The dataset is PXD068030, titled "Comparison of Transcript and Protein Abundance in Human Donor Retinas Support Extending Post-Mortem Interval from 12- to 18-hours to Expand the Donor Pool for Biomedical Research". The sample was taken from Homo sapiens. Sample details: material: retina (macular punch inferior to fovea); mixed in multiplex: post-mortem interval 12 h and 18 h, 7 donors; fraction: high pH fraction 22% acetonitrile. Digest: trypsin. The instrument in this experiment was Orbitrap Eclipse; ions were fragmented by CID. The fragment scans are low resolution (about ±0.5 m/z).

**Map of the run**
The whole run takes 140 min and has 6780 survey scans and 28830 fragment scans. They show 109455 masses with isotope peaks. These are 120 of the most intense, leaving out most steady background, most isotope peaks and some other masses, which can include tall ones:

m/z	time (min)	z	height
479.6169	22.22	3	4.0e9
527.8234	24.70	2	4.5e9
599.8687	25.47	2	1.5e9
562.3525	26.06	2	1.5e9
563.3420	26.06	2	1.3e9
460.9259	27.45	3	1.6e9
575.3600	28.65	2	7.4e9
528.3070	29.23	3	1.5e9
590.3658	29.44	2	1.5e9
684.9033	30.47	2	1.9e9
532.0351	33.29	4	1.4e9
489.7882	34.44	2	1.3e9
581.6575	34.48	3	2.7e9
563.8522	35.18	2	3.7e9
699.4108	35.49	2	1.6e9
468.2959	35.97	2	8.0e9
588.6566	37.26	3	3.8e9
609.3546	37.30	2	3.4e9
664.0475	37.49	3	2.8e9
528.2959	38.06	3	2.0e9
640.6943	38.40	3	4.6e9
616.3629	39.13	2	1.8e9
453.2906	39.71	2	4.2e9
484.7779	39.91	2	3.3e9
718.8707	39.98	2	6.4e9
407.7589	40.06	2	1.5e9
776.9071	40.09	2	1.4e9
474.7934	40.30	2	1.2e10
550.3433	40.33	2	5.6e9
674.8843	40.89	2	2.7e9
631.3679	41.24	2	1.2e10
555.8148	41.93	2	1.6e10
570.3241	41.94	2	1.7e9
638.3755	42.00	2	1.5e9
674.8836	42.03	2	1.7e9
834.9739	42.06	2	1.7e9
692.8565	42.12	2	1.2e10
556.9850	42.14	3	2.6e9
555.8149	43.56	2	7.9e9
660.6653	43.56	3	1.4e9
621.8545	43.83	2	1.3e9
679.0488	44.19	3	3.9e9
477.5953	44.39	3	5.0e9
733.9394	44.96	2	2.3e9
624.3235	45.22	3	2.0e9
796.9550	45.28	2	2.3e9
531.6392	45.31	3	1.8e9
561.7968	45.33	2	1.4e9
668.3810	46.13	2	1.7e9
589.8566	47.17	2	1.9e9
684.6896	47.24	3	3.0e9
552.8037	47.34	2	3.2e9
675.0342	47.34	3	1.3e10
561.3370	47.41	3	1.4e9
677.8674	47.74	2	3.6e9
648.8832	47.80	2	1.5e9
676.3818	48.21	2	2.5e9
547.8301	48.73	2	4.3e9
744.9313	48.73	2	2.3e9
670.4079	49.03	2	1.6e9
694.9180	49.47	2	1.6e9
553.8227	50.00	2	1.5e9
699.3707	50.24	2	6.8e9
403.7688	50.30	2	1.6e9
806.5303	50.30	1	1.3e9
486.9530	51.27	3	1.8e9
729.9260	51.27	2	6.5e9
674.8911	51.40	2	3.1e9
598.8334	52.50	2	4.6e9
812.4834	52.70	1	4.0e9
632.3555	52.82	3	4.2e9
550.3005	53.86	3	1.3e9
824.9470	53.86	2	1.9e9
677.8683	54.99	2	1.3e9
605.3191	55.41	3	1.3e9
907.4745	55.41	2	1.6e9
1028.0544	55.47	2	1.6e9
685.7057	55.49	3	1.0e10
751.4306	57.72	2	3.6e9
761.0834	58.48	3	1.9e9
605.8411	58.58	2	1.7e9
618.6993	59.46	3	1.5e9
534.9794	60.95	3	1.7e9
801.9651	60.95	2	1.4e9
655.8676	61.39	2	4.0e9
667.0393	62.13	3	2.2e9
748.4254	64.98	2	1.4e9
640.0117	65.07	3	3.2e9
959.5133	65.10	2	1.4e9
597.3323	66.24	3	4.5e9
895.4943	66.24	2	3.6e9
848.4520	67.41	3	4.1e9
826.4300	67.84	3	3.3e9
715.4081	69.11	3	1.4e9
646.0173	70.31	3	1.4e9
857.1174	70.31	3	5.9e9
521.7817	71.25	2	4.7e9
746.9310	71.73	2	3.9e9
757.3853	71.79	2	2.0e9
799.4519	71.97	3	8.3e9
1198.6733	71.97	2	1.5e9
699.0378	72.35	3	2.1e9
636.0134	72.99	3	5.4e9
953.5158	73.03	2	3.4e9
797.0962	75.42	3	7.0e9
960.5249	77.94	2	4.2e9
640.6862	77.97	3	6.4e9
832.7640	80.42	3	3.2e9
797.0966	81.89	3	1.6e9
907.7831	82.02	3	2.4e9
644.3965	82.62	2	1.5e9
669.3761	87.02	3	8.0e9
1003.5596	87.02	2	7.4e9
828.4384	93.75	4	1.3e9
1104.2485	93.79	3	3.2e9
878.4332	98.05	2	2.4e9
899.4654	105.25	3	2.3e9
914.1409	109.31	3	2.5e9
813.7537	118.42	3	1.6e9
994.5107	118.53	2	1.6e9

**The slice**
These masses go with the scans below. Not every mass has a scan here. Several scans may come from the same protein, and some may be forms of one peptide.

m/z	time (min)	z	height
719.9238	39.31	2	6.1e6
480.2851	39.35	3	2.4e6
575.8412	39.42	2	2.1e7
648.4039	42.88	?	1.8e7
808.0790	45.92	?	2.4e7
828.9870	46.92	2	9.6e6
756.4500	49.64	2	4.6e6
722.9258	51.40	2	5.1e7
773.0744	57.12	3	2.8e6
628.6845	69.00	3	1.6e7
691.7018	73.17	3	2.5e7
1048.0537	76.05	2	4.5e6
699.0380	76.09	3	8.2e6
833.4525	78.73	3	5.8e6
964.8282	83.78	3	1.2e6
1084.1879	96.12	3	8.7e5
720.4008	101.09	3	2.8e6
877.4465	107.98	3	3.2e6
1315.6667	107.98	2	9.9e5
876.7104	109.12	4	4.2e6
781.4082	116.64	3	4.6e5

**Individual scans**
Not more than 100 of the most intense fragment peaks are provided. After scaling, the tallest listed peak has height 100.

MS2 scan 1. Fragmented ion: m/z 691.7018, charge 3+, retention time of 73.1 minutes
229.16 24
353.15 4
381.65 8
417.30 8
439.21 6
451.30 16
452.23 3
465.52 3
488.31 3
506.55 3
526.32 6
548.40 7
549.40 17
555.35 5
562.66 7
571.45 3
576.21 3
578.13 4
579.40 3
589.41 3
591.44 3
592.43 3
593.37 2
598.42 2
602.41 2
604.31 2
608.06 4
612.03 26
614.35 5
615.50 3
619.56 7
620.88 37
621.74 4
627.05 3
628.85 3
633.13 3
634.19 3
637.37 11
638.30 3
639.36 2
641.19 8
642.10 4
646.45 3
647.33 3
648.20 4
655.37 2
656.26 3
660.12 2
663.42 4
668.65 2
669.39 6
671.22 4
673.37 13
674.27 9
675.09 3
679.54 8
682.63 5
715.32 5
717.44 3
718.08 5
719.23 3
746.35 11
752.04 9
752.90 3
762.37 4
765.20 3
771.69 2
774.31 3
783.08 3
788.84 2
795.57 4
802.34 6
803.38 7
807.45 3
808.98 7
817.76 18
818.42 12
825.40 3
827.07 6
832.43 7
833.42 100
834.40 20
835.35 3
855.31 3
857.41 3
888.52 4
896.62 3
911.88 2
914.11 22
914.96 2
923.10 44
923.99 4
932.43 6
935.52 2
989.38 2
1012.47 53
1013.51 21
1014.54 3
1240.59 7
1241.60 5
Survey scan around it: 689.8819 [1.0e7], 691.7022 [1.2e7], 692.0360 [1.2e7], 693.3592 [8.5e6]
Candidate: [TMTpro]-NTNAGAPPGTAYQSPLPL (confidence 99%)
Source protein: 2-oxoglutarate dehydrogenase complex component E1 (OGDH, Q02218)
Peak assignments: 229.16: y2 +PL; 439.21: y4 +PL; 526.32: y5 +S; 888.52: y8 +AYQ; 1240.59: y12; 762.37: b5; 833.42: b6 +A; 417.30: b6²⁺; 817.76: b14²⁺; 923.10: b16²⁺ +PL; 637.37: y6-NH3; 612.03: y12-H2O²⁺; 914.11: b16-H2O²⁺; 638.30: y6-NH3 iso1; 834.40: b6 iso1; 1241.60: y12 iso1

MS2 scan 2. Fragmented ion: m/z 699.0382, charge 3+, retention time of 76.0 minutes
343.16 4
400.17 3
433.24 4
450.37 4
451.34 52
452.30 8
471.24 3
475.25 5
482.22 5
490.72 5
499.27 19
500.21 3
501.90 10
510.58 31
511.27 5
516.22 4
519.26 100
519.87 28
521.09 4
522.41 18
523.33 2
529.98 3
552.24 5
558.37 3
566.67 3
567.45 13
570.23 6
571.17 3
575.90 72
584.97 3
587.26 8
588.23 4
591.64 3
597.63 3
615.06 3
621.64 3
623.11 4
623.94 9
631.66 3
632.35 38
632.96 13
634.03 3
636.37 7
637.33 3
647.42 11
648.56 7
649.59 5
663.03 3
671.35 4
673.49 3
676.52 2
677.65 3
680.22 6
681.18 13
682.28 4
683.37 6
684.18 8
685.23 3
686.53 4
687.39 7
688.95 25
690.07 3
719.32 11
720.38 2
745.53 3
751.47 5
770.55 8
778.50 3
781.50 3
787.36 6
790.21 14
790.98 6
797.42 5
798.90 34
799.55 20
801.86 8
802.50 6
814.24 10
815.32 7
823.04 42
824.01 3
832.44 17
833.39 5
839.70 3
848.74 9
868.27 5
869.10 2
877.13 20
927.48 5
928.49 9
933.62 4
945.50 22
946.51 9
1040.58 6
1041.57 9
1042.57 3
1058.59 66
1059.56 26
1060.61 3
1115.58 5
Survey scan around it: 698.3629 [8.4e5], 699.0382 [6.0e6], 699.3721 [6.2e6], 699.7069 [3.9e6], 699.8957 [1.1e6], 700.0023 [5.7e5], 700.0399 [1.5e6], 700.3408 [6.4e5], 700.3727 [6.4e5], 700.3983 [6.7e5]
Candidate: NDLGVGYLLIGDNDNAK[TMTpro] (confidence 99%)
Source protein: Aspartyl/asparaginyl beta-hydroxylase (ASPH, Q12797)
Peak assignments: 451.34: y1 +K[TMTpro]; 522.41: y2 +A; 636.37: y3 +N; 751.47: y4 +D; 519.26: y7²⁺ +GDN; 575.90: y8²⁺ +I; 632.35: y9²⁺ +L; 688.95: y10²⁺ +L; 770.55: y11²⁺ +Y; 798.90: y12²⁺ +G; 848.74: y13²⁺ +V; 877.13: y14²⁺ +G; 343.16: b3 +NDL; 400.17: b4 +G; 499.27: b5 +V; 719.32: b7 +GY; 832.44: b8 +L; 945.50: b9 +L; 1058.59: b10 +I; 1115.58: b11 +G; 823.04: b16²⁺; 928.49: b9-NH3; 1041.57: b10-NH3; 452.30: y1 iso1; 500.21: b5 iso1; 523.33: y2 iso1; 637.33: y3 iso1; 720.38: b7 iso1; 833.39: b8 iso1; 946.51: b9 iso1; 1042.57: b10-NH3 iso1; 1059.56: b10 iso1

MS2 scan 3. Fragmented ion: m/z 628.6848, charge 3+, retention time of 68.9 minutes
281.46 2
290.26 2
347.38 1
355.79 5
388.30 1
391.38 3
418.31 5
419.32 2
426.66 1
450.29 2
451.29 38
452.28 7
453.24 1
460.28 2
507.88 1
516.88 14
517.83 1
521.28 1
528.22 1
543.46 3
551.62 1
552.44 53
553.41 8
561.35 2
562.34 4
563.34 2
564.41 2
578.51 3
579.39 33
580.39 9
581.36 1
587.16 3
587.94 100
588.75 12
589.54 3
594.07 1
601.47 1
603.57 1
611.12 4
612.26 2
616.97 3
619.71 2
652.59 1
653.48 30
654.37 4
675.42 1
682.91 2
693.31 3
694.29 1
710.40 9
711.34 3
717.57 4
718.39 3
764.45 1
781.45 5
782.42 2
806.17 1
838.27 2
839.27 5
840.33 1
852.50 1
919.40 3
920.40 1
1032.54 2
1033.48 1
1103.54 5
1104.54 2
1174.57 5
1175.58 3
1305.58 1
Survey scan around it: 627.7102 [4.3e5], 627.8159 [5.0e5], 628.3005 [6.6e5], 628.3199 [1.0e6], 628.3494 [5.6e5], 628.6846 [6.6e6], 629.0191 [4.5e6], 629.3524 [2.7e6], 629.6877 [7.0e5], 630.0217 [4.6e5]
Candidate: [TMTpro]-QLEDELAAMQK[TMTpro] (confidence 98%)
Source protein: Tropomyosin alpha-3 chain (TPM3, P06753)
Peak assignments: 451.29: y1 +K[TMTpro]; 579.39: y2 +Q; 290.26: y2²⁺; 710.40: y3 +M; 355.79: y3²⁺; 781.45: y4 +A; 391.38: y4²⁺; 852.50: y5 +A; 919.40: b5; 1032.54: b6 +L; 516.88: b6²⁺; 1103.54: b7 +A; 552.44: b7²⁺; 1174.57: b8 +A; 587.94: b8²⁺; 653.48: b9²⁺ +M; 561.35: y2-H2O; 562.34: y2-NH3; 693.31: y3-NH3; 543.46: b7-H2O²⁺; 452.28: y1 iso1; 563.34: y2-NH3 iso1; 580.39: y2 iso1; 694.29: y3-NH3 iso1; 711.34: y3 iso1; 782.42: y4 iso1; 920.40: b5 iso1; 1033.48: b6 iso1; 1104.54: b7 iso1; 1175.58: b8 iso1

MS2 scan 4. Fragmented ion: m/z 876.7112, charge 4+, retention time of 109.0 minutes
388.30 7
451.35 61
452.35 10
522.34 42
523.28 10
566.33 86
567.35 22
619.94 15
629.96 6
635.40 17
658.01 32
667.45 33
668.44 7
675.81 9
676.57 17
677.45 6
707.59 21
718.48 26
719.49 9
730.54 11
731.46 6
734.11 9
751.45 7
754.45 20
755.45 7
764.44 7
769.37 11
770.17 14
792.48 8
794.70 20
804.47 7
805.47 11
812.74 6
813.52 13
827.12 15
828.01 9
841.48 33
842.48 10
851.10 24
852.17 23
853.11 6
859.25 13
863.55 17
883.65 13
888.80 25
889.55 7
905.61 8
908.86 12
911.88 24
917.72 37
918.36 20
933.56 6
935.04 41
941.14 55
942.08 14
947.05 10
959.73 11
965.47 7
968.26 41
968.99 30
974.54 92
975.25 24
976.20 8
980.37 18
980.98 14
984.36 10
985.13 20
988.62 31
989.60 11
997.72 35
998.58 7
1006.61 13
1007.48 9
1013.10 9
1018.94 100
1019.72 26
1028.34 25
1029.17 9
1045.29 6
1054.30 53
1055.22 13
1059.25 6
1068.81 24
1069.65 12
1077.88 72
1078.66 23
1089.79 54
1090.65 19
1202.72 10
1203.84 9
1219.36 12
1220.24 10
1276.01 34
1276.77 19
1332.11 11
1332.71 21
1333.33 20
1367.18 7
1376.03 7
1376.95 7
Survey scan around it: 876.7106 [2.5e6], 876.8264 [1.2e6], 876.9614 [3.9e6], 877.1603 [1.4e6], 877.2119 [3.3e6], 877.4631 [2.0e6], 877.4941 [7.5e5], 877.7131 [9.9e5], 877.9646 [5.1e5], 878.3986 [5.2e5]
Candidate: GHHVAQLDPLGILDADLDSSVPADIISSTDK[TMTpro] (confidence 99%)
Source protein: 2-oxoglutarate dehydrogenase complex component E1 (OGDH, Q02218)
Peak assignments: 451.35: y1 +K[TMTpro]; 566.33: y2 +D; 667.45: y3 +T; 754.45: y4 +S; 841.48: y5 +S; 812.74: y13²⁺; 619.94: b12²⁺; 676.57: b13²⁺ +L; 734.11: b14²⁺ +D; 827.12: b16²⁺ +AD; 883.65: b17²⁺ +L; 941.14: b18²⁺ +D; 1028.34: b20²⁺ +SS; 1077.88: b21²⁺ +V; 1276.01: b25²⁺; 1332.11: b26²⁺ +I; 1376.03: b27²⁺ +S; 917.72: b27³⁺ or y15-H2O²⁺; 984.36: y16²⁺ or b19²⁺; 452.35: y1 iso1; 567.35: y2 iso1; 668.44: y3 iso1; 755.45: y4 iso1; 842.48: y5 iso1

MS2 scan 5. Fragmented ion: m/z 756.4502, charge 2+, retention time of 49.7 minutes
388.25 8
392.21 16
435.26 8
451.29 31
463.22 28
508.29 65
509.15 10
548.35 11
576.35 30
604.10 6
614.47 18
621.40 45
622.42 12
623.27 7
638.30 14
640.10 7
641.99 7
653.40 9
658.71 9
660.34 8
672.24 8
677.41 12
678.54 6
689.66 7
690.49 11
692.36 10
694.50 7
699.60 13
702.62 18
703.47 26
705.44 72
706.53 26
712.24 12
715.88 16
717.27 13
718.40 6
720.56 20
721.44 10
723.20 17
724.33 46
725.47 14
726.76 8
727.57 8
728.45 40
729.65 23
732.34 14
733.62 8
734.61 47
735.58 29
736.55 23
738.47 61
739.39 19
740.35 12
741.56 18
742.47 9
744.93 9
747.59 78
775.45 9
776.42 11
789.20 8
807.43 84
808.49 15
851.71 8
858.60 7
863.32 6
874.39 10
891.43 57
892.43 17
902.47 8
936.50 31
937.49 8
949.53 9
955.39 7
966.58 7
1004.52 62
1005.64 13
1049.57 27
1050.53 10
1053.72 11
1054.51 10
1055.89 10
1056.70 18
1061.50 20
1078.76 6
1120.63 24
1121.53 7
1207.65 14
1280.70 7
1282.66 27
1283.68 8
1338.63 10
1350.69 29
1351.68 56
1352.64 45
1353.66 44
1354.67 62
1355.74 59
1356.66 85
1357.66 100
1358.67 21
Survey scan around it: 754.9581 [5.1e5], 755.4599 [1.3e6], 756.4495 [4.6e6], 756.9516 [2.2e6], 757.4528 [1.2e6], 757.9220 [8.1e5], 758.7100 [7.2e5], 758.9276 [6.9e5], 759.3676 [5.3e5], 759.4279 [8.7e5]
Candidate: [TMTpro]-SALEGEIGK[TMTpro] (confidence 99%)
Source protein: Membrane-associated guanylate kinase, WW and PDZ domain-containing protein 3 (MAGI3, Q5TCQ9)
Peak assignments: 451.29: y1 +K[TMTpro]; 508.29: y2 +G; 621.40: y3 +I; 807.43: y5 +GE; 936.50: y6 +E; 1049.57: y7 +L; 1120.63: y8 +A; 392.21: b1 +[TMTpro]-S; 463.22: b2 +A; 576.35: b3 +L; 705.44: b4 +E; 891.43: b6 +GE; 1004.52: b7 +I; 1061.50: b8 +G; 435.26: a2; 548.35: a3; 677.41: a4; 747.59: parent-H2O²⁺; 509.15: y2 iso1; 622.42: y3 iso1; 706.53: b4 iso1; 808.49: y5 iso1; 892.43: b6 iso1; 937.49: y6 iso1; 1005.64: b7 iso1; 1050.53: y7 iso1; 1121.53: y8 iso1

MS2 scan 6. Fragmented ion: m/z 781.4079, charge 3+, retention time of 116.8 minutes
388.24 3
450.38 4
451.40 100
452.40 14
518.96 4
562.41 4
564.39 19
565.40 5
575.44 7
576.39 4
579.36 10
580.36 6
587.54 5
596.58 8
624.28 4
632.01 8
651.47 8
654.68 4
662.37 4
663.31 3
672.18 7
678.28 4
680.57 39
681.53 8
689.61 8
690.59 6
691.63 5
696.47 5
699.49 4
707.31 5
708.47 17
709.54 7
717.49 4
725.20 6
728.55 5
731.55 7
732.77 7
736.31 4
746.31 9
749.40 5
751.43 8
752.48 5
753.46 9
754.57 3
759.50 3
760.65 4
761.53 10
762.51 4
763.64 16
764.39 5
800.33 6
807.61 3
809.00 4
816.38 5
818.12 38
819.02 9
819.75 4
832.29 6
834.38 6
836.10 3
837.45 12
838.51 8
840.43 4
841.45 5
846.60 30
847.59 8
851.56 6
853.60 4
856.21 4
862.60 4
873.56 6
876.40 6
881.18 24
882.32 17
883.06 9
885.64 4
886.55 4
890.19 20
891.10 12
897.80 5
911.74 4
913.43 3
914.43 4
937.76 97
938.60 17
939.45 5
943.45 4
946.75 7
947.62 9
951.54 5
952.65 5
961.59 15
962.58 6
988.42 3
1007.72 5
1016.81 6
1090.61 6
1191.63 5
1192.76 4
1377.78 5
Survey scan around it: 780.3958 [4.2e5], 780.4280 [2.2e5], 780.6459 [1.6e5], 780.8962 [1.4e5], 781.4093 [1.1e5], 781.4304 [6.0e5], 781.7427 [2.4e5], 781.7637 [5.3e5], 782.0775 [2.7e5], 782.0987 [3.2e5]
Candidate: FYPEDVAEELIQDITQK[TMTpro] (confidence 99%)
Source protein: Ezrin (EZR, P15311)
Peak assignments: 451.40: y1 +K[TMTpro]; 579.36: y2 +Q; 680.57: y3 +T; 751.43: b6; 951.54: b8 +AE; 937.76: b16-H2O²⁺; 452.40: y1 iso1; 681.53: y3 iso1; 752.48: b6 iso1

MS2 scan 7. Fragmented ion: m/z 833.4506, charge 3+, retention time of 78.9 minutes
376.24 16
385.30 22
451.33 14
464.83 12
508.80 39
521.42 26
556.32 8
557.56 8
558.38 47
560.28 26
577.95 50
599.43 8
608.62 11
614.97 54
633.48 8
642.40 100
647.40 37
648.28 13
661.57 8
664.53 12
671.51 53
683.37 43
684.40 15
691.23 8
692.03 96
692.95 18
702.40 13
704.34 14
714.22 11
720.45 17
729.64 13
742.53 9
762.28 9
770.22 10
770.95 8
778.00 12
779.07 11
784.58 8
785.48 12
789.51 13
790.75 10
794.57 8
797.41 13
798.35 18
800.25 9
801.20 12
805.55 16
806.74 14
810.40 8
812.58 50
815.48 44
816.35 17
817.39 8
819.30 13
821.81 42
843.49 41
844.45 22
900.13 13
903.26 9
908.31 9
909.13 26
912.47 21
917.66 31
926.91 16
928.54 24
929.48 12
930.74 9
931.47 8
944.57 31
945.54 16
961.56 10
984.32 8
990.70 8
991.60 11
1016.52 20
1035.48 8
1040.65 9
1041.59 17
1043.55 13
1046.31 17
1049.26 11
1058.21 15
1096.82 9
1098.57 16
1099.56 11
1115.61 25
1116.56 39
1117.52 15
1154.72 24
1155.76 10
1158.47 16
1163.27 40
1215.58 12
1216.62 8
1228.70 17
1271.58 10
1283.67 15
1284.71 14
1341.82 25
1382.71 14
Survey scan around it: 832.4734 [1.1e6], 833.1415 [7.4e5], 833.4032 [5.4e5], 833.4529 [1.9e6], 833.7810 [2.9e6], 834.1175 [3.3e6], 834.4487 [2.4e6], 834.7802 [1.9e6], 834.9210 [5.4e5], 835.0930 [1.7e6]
Candidate: [TMTpro]-APSPGDVLLEVN[Deamidated]GTPVSGLTNR (confidence 90%)
Source protein: Membrane-associated guanylate kinase, WW and PDZ domain-containing protein 3 (MAGI3, Q5TCQ9)
Peak assignments: 647.40: y6; 843.49: y8 +PV; 944.57: y9 +T; 1116.56: y11 +N[Deamidated]G; 1215.58: y12 +V; 608.62: y12²⁺; 729.64: y14²⁺ +LE; 376.24: b1 +[TMTpro]-A; 928.54: b7; 1041.59: b8 +L; 1154.72: b9 +L; 1283.67: b10 +E; 642.40: b10²⁺; 692.03: b11²⁺ +V; 778.00: b13²⁺ +N[Deamidated]G; 599.43: y12-H2O²⁺; 917.66: b16-H2O²⁺; 560.28: y5 or b3; 648.28: y6 iso1; 844.45: y8 iso1; 929.48: b7 iso1; 945.54: y9 iso1; 1117.52: y11 iso1; 1155.76: b9 iso1; 1216.62: y12 iso1; 1284.71: b10 iso1

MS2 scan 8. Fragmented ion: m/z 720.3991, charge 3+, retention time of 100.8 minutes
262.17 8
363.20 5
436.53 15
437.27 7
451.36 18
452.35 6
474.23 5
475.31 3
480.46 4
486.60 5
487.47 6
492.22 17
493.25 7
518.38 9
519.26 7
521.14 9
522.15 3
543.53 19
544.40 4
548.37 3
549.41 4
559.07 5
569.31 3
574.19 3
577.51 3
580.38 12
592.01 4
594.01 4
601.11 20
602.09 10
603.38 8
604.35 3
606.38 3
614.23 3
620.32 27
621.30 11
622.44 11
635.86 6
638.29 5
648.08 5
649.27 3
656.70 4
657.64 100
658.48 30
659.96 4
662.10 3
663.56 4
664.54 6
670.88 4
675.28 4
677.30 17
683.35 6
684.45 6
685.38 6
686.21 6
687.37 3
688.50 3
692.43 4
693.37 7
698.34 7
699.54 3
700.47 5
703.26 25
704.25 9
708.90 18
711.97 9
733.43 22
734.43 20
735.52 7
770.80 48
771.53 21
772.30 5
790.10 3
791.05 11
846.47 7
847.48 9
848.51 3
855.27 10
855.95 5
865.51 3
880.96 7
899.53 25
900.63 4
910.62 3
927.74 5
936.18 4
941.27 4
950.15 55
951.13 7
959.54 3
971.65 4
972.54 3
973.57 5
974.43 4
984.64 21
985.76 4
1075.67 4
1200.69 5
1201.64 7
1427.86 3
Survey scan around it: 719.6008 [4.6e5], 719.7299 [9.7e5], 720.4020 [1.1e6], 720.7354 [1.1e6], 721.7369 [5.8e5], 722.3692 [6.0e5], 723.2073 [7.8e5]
Candidate: [TMTpro]-NVPLDEIDLLIQETSR (confidence 90%)
Source protein: LIM domain kinase 1 (LIMK1, P53667)
Peak assignments: 262.17: y2 +SR; 363.20: y3 +T; 492.22: y4 +E; 620.32: y5 +Q; 733.43: y6 +I; 846.47: y7 +L; 959.54: y8 +L; 480.46: y8²⁺; 518.38: b2 +[TMTpro]-NV; 543.53: b7²⁺; 1200.69: b8 +D; 601.11: b8²⁺; 657.64: b9²⁺ +L; 770.80: b11²⁺ +LI; 474.23: y4-H2O; 493.25: y4 iso1; 621.30: y5 iso1

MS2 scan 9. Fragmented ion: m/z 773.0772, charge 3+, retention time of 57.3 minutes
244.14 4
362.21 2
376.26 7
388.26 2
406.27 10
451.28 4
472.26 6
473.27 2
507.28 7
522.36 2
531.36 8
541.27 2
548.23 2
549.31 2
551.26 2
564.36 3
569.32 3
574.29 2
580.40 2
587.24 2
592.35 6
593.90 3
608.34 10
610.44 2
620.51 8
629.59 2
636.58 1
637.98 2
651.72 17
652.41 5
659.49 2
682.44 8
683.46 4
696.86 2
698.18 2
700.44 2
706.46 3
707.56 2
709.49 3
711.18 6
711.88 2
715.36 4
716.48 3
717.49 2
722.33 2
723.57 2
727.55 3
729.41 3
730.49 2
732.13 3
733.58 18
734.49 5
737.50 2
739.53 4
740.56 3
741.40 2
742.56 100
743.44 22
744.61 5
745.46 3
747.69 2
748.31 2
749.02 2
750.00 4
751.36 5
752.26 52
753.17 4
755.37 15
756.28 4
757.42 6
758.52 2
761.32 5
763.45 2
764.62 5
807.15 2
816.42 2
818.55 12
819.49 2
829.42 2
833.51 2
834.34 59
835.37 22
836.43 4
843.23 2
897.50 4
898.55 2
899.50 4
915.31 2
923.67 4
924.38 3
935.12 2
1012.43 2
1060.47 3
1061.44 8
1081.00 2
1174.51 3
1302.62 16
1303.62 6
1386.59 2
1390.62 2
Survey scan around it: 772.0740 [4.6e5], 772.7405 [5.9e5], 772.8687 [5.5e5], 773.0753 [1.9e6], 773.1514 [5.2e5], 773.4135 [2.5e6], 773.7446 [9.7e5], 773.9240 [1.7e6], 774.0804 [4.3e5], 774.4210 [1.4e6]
Candidate: [TMTpro]-NTN[Deamidated]AGAPPGTAYQSPLPLSR (confidence 40%) or [TMTpro]-N[Deamidated]TNAGAPPGTAYQSPLPLSR (confidence 25%)
Source protein: 2-oxoglutarate dehydrogenase complex component E1 (OGDH, Q02218), if the peptide is right
Peak assignments, taking the likeliest candidate: 472.26: y4; 682.44: y6 +PL; 897.50: y8 +QS; 1060.47: y9 +Y; 742.56: y14²⁺; 899.50: y18²⁺; 706.46: b4; 834.34: b6 +GA; 593.90: b10²⁺; 818.55: b14²⁺; 244.14: y2-H2O; 752.26: y7-NH3; 733.58: y14-H2O²⁺; 620.51: b11-H2O²⁺; 473.27: y4 iso1; 683.46: y6 iso1; 753.17: y7-NH3 iso1; 835.37: b6 iso1; 898.55: y8 iso1

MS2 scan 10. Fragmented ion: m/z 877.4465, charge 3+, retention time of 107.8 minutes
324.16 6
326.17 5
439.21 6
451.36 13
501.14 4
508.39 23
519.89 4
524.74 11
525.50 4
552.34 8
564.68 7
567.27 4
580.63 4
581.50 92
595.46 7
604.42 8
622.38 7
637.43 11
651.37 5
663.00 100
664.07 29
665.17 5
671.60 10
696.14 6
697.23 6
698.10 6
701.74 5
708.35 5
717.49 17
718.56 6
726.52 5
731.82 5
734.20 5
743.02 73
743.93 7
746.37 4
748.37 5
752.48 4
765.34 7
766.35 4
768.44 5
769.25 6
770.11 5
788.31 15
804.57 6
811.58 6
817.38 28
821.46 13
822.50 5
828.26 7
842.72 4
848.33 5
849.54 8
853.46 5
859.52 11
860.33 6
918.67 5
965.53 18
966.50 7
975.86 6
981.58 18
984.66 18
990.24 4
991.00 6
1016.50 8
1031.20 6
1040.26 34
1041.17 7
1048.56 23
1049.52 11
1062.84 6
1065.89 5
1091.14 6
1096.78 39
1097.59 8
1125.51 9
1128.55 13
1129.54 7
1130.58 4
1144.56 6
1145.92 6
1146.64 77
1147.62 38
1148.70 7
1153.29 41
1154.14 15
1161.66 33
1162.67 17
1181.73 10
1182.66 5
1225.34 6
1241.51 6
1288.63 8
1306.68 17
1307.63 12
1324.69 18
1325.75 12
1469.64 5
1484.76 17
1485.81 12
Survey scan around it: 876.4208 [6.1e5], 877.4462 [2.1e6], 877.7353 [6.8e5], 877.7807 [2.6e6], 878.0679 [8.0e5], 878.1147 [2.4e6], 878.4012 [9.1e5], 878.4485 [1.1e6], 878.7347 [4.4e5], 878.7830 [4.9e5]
Candidate: [TMTpro]-EGILSDEIYC[Carbamidomethyl]PPETAVLLGSY (confidence 99%)
Source protein: Ezrin (EZR, P15311)
Peak assignments: 326.17: y3 +GSY; 439.21: y4 +L; 552.34: y5 +L; 651.37: y6 +V; 1146.64: y11; 1306.68: y12 +C[Carbamidomethyl]; 1469.64: y13 +Y; 604.42: b3 +[TMTpro]-EGI; 717.49: b4 +L; 804.57: b5 +S; 1048.56: b7 +DE; 1161.66: b8 +I; 581.50: b8²⁺; 1324.69: b9 +Y; 663.00: b9²⁺; 1484.76: b10 +C[Carbamidomethyl]; 743.02: b10²⁺; 1040.26: b16²⁺; 1096.78: b17²⁺ +L; 1153.29: b18²⁺ +L; 1181.73: b19²⁺ +G; 1288.63: y12-H2O; 981.58: b15-H2O²⁺; 718.56: b4 iso1; 1147.62: y11 iso1; 1162.67: b8 iso1; 1307.63: y12 iso1; 1325.75: b9 iso1; 1485.81: b10 iso1

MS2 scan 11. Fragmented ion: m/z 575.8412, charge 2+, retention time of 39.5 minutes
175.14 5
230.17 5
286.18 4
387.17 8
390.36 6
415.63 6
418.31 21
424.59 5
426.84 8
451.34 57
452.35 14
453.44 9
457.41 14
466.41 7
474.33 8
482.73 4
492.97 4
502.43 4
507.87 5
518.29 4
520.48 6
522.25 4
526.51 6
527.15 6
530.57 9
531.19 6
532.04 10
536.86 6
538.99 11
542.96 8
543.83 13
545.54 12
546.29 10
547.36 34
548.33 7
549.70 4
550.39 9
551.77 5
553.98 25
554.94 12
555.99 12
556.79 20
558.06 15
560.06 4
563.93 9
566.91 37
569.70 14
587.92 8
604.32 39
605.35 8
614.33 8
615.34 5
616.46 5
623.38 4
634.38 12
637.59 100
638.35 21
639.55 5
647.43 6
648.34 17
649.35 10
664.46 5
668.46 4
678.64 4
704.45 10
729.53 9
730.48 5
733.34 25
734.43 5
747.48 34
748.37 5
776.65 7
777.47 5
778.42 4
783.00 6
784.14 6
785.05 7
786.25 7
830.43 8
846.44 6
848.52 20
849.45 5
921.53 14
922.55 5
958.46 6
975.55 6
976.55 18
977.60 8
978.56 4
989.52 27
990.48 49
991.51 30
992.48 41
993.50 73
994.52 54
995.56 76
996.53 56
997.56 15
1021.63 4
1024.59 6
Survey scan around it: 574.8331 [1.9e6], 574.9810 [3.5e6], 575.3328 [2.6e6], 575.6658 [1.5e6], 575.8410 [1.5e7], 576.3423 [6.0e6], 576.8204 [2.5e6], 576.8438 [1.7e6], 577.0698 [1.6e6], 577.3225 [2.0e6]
Candidate: [TMTpro]-IESITQR (confidence 98%)
Source protein: Vascular endothelial growth factor receptor 1 (FLT1, P17948)
Peak assignments: 175.14: y1 +R; 604.32: y5; 733.34: y6 +E; 418.31: b1 +[TMTpro]-I; 547.36: b2 +E; 634.38: b3 +S; 747.48: b4 +I; 848.52: b5 +T; 976.55: b6 +Q; 286.18: y2-NH3; 387.17: y3-NH3; 729.53: b4-H2O; 830.43: b5-H2O; 390.36: a1; 566.91: parent-H2O²⁺; 548.33: b2 iso1; 605.35: y5 iso1; 730.48: b4-H2O iso1; 734.43: y6 iso1; 748.37: b4 iso1; 849.45: b5 iso1; 977.60: b6 iso1

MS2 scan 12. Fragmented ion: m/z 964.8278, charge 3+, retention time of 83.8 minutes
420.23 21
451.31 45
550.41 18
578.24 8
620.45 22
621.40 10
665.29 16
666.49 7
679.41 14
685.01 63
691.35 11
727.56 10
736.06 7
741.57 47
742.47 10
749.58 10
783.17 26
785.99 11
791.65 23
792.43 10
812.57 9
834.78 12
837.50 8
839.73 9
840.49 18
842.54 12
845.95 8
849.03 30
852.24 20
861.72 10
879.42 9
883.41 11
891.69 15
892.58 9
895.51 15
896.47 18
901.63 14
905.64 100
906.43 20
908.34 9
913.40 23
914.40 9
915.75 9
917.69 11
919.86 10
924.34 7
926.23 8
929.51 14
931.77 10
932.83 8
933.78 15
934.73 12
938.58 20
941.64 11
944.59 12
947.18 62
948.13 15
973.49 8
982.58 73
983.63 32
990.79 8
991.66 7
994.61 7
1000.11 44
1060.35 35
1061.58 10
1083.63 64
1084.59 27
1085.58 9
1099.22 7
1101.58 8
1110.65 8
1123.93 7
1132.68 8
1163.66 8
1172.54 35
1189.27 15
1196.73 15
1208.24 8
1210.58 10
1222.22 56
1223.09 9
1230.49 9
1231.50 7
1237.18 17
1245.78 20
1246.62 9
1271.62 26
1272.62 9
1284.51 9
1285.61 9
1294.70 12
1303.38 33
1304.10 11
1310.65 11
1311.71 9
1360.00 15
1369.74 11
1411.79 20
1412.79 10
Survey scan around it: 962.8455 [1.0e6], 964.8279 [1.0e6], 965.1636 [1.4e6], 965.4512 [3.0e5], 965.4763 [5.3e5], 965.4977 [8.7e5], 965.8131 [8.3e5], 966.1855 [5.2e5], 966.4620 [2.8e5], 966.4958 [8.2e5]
Candidate: [TMTpro]-N[Deamidated]FYNEHEEITNLTPQQLIDLR (confidence 95%)
Source protein: ATP-dependent RNA helicase DDX42 (DDX42, Q86XP3)
Peak assignments: 982.58: y8; 1083.63: y9 +T; 1196.73: y10 +L; 1310.65: y11 +N; 1411.79: y12 +T; 1163.66: y19²⁺; 420.23: b1 +[TMTpro]-N[Deamidated]; 973.49: b5; 1110.65: b6 +H; 620.45: b7²⁺ +E; 685.01: b8²⁺ +E; 741.57: b9²⁺ +I; 849.03: b11²⁺ +TN; 905.64: b12²⁺ +L; 1132.68: b16²⁺; 1189.27: b17²⁺ +L; 1245.78: b18²⁺ +I; 1303.38: b19²⁺ +D; 1360.00: b20²⁺ +L; 947.18: b13-H2O²⁺; 983.63: y8 iso1; 1084.59: y9 iso1; 1311.71: y11 iso1; 1412.79: y12 iso1

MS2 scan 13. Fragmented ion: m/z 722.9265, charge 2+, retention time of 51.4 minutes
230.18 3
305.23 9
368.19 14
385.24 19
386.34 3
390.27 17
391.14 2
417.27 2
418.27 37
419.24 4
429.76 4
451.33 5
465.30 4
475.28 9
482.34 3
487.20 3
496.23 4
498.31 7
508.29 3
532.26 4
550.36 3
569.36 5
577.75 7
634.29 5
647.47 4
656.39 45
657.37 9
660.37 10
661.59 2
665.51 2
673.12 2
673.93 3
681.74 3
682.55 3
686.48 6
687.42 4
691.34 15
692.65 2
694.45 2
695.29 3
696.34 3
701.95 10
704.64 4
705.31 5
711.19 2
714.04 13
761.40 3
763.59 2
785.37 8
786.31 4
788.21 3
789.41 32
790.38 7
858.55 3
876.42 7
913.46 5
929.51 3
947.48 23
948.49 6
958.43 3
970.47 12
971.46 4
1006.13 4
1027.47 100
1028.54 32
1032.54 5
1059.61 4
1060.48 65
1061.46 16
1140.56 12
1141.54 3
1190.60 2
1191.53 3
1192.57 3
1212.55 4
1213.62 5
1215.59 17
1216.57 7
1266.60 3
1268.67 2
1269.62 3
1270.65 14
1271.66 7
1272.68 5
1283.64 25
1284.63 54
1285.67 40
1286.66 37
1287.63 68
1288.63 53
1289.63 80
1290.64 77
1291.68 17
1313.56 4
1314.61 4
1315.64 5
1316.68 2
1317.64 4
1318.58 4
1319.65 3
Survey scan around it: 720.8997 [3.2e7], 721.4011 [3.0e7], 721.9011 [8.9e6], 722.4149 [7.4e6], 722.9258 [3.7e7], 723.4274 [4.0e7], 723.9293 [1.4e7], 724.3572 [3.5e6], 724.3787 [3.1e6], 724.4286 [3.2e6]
Candidate: [TMTpro]-IGGQESALPLR (confidence 99%)
Source protein: 2-oxoglutarate dehydrogenase complex component E1 (OGDH, Q02218)
Peak assignments: 385.24: y3 +PLR; 498.31: y4 +L; 569.36: y5 +A; 656.39: y6 +S; 785.37: y7 +E; 913.46: y8 +Q; 970.47: y9 +G; 1027.47: y10 +G; 418.27: b1 +[TMTpro]-I; 475.28: b2 +G; 532.26: b3 +G; 660.37: b4 +Q; 789.41: b5 +E; 876.42: b6 +S; 947.48: b7 +A; 1060.48: b8 +L; 1270.65: b10 +PL; 368.19: y3-NH3; 929.51: b7-H2O; 1140.56: b9-NH3; 390.27: a1; 761.40: a5; 1032.54: a8; 714.04: parent-H2O²⁺; 386.34: y3 iso1; 419.24: b1 iso1; 657.37: y6 iso1; 786.31: y7 iso1; 790.38: b5 iso1; 948.49: b7 iso1; 971.46: y9 iso1; 1028.54: y10 iso1; 1061.46: b8 iso1; 1141.54: b9-NH3 iso1; 1271.66: b10 iso1

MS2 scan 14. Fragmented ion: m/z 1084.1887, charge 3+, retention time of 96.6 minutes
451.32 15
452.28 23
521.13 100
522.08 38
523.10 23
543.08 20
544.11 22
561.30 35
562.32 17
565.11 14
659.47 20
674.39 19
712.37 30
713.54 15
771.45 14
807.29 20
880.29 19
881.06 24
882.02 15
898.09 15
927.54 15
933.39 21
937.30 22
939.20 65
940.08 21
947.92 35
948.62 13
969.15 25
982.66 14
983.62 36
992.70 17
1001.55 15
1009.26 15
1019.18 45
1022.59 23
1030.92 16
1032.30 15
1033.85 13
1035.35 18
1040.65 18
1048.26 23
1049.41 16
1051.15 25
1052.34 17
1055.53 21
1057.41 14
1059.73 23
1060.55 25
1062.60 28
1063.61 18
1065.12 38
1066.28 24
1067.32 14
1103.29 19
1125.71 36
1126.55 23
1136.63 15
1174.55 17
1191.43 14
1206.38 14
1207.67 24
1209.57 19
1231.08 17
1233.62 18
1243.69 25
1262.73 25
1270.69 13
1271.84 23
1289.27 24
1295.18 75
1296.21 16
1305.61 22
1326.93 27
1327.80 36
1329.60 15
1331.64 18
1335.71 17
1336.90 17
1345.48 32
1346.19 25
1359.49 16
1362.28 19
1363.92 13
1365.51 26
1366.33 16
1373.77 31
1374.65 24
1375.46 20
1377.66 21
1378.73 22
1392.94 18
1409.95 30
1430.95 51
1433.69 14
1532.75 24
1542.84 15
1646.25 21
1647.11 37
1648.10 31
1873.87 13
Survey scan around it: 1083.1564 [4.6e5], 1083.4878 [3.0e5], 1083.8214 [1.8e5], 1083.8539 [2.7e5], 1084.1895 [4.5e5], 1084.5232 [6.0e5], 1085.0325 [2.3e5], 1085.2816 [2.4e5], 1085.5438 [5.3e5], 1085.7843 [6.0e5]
Candidate: [TMTpro]-FPYPC[Carbamidomethyl]TQTELAM[Oxidation]IGEEEC[Carbamidomethyl]VLGLTDR isolated at M+1 (confidence 85%)
Source protein: Elongator complex protein 1 (ELP1, O95163)
Peak assignments: 561.30: y5; 674.39: y6 +L; 933.39: y8 +C[Carbamidomethyl]V; 1062.60: y9 +E; 1191.43: y10 +E; 1377.66: y12 +GE; 452.28: b1 +[TMTpro]-F; 712.37: b3 +PY; 937.30: b13²⁺; 1345.48: b20²⁺; 1373.77: b21²⁺ +G; 1174.55: y10-NH3; 521.13: a2; 562.32: y5 iso1; 713.54: b3 iso1; 1063.61: y9 iso1; 1378.73: y12 iso1

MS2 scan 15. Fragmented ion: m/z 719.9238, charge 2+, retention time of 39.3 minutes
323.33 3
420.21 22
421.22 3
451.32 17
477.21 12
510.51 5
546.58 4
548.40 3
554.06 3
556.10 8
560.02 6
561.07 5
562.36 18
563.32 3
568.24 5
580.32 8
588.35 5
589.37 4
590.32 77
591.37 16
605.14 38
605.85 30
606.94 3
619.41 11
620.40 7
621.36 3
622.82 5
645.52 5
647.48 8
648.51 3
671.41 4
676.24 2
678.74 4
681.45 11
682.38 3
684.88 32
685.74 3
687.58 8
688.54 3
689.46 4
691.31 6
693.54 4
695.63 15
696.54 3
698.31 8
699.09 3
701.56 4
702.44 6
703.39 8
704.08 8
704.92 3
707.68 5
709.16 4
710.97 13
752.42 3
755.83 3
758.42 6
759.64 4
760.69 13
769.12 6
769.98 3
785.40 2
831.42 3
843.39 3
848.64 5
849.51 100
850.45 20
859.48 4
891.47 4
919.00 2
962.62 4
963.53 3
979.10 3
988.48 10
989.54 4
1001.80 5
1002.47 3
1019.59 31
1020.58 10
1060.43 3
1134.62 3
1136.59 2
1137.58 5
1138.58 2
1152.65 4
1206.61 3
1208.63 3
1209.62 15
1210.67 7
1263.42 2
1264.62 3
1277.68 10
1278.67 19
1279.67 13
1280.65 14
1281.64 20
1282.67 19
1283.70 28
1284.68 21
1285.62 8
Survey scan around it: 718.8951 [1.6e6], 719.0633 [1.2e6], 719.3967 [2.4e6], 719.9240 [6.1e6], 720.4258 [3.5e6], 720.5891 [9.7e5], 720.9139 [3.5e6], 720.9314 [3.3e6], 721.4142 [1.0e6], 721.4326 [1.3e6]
Candidate: [TMTpro]-DGLPATEK[TMTpro] (confidence 99%)
Source protein: Vascular endothelial growth factor receptor 1 (FLT1, P17948)
Peak assignments: 451.32: y1 +K[TMTpro]; 580.32: y2 +E; 681.45: y3 +T; 752.42: y4 +A; 849.51: y5 +P; 962.62: y6 +L; 1019.59: y7 +G; 420.21: b1 +[TMTpro]-D; 477.21: b2 +G; 590.32: b3 +L; 758.42: b5 +PA; 859.48: b6 +T; 988.48: b7 +E; 562.36: a3 or y2-H2O; 710.97: parent-H2O²⁺; 421.22: b1 iso1; 591.37: b3 iso1; 682.38: y3 iso1; 850.45: y5 iso1; 963.53: y6 iso1; 989.54: b7 iso1; 1020.58: y7 iso1

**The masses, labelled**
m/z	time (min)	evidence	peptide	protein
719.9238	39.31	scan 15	[TMTpro]-DGLPATEK[TMTpro]	FLT1
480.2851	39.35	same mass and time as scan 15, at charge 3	[TMTpro]-DGLPATEK[TMTpro]	FLT1
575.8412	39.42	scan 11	[TMTpro]-IESITQR	FLT1
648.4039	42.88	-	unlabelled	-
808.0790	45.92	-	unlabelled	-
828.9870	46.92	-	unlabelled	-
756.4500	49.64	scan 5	[TMTpro]-SALEGEIGK[TMTpro]	MAGI3
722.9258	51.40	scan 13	[TMTpro]-IGGQESALPLR	OGDH
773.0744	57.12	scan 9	[TMTpro]-NTN[Deamidated]AGAPPGTAYQSPLPLSR (only a guess)	OGDH, if the peptide is right
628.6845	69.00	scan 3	[TMTpro]-QLEDELAAMQK[TMTpro]	TPM3
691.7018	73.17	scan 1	[TMTpro]-NTNAGAPPGTAYQSPLPL	OGDH
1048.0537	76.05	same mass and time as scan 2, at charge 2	NDLGVGYLLIGDNDNAK[TMTpro]	ASPH
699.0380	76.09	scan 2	NDLGVGYLLIGDNDNAK[TMTpro]	ASPH
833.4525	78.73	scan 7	[TMTpro]-APSPGDVLLEVN[Deamidated]GTPVSGLTNR	MAGI3
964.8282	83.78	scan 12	[TMTpro]-N[Deamidated]FYNEHEEITNLTPQQLIDLR	DDX42
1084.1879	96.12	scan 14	[TMTpro]-FPYPC[Carbamidomethyl]TQTELAM[Oxidation]IGEEEC[Carbamidomethyl]VLGLTDR isolated at M+1	ELP1
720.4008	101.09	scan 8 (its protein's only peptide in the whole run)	[TMTpro]-NVPLDEIDLLIQETSR	LIMK1 (rests on one peptide)
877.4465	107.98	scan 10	[TMTpro]-EGILSDEIYC[Carbamidomethyl]PPETAVLLGSY	EZR
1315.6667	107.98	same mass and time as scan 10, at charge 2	[TMTpro]-EGILSDEIYC[Carbamidomethyl]PPETAVLLGSY	EZR
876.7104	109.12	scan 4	GHHVAQLDPLGILDADLDSSVPADIISSTDK[TMTpro]	OGDH
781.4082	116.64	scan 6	FYPEDVAEELIQDITQK[TMTpro]	EZR

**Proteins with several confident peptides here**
- Scans 1, 4 and 13: 3 peptides of 2-oxoglutarate dehydrogenase complex component E1 (OGDH, Q02218). These scans cover residues 82-99, 141-171 and 194-204 of its 1023 residues. Scan 9 may belong here too.
- Scans 5 and 7: 2 peptides of Membrane-associated guanylate kinase, WW and PDZ domain-containing protein 3 (MAGI3, Q5TCQ9). These scans cover residues 64-85 and 974-982 of its 1481 residues.
- Scans 6 and 10: 2 peptides of Ezrin (EZR, P15311). These scans cover residues 84-100 and 108-128 of its 586 residues.
- Scans 11 and 15: 2 peptides of Vascular endothelial growth factor receptor 1 (FLT1, P17948). These scans cover residues 372-379 and 502-508 of its 1338 residues.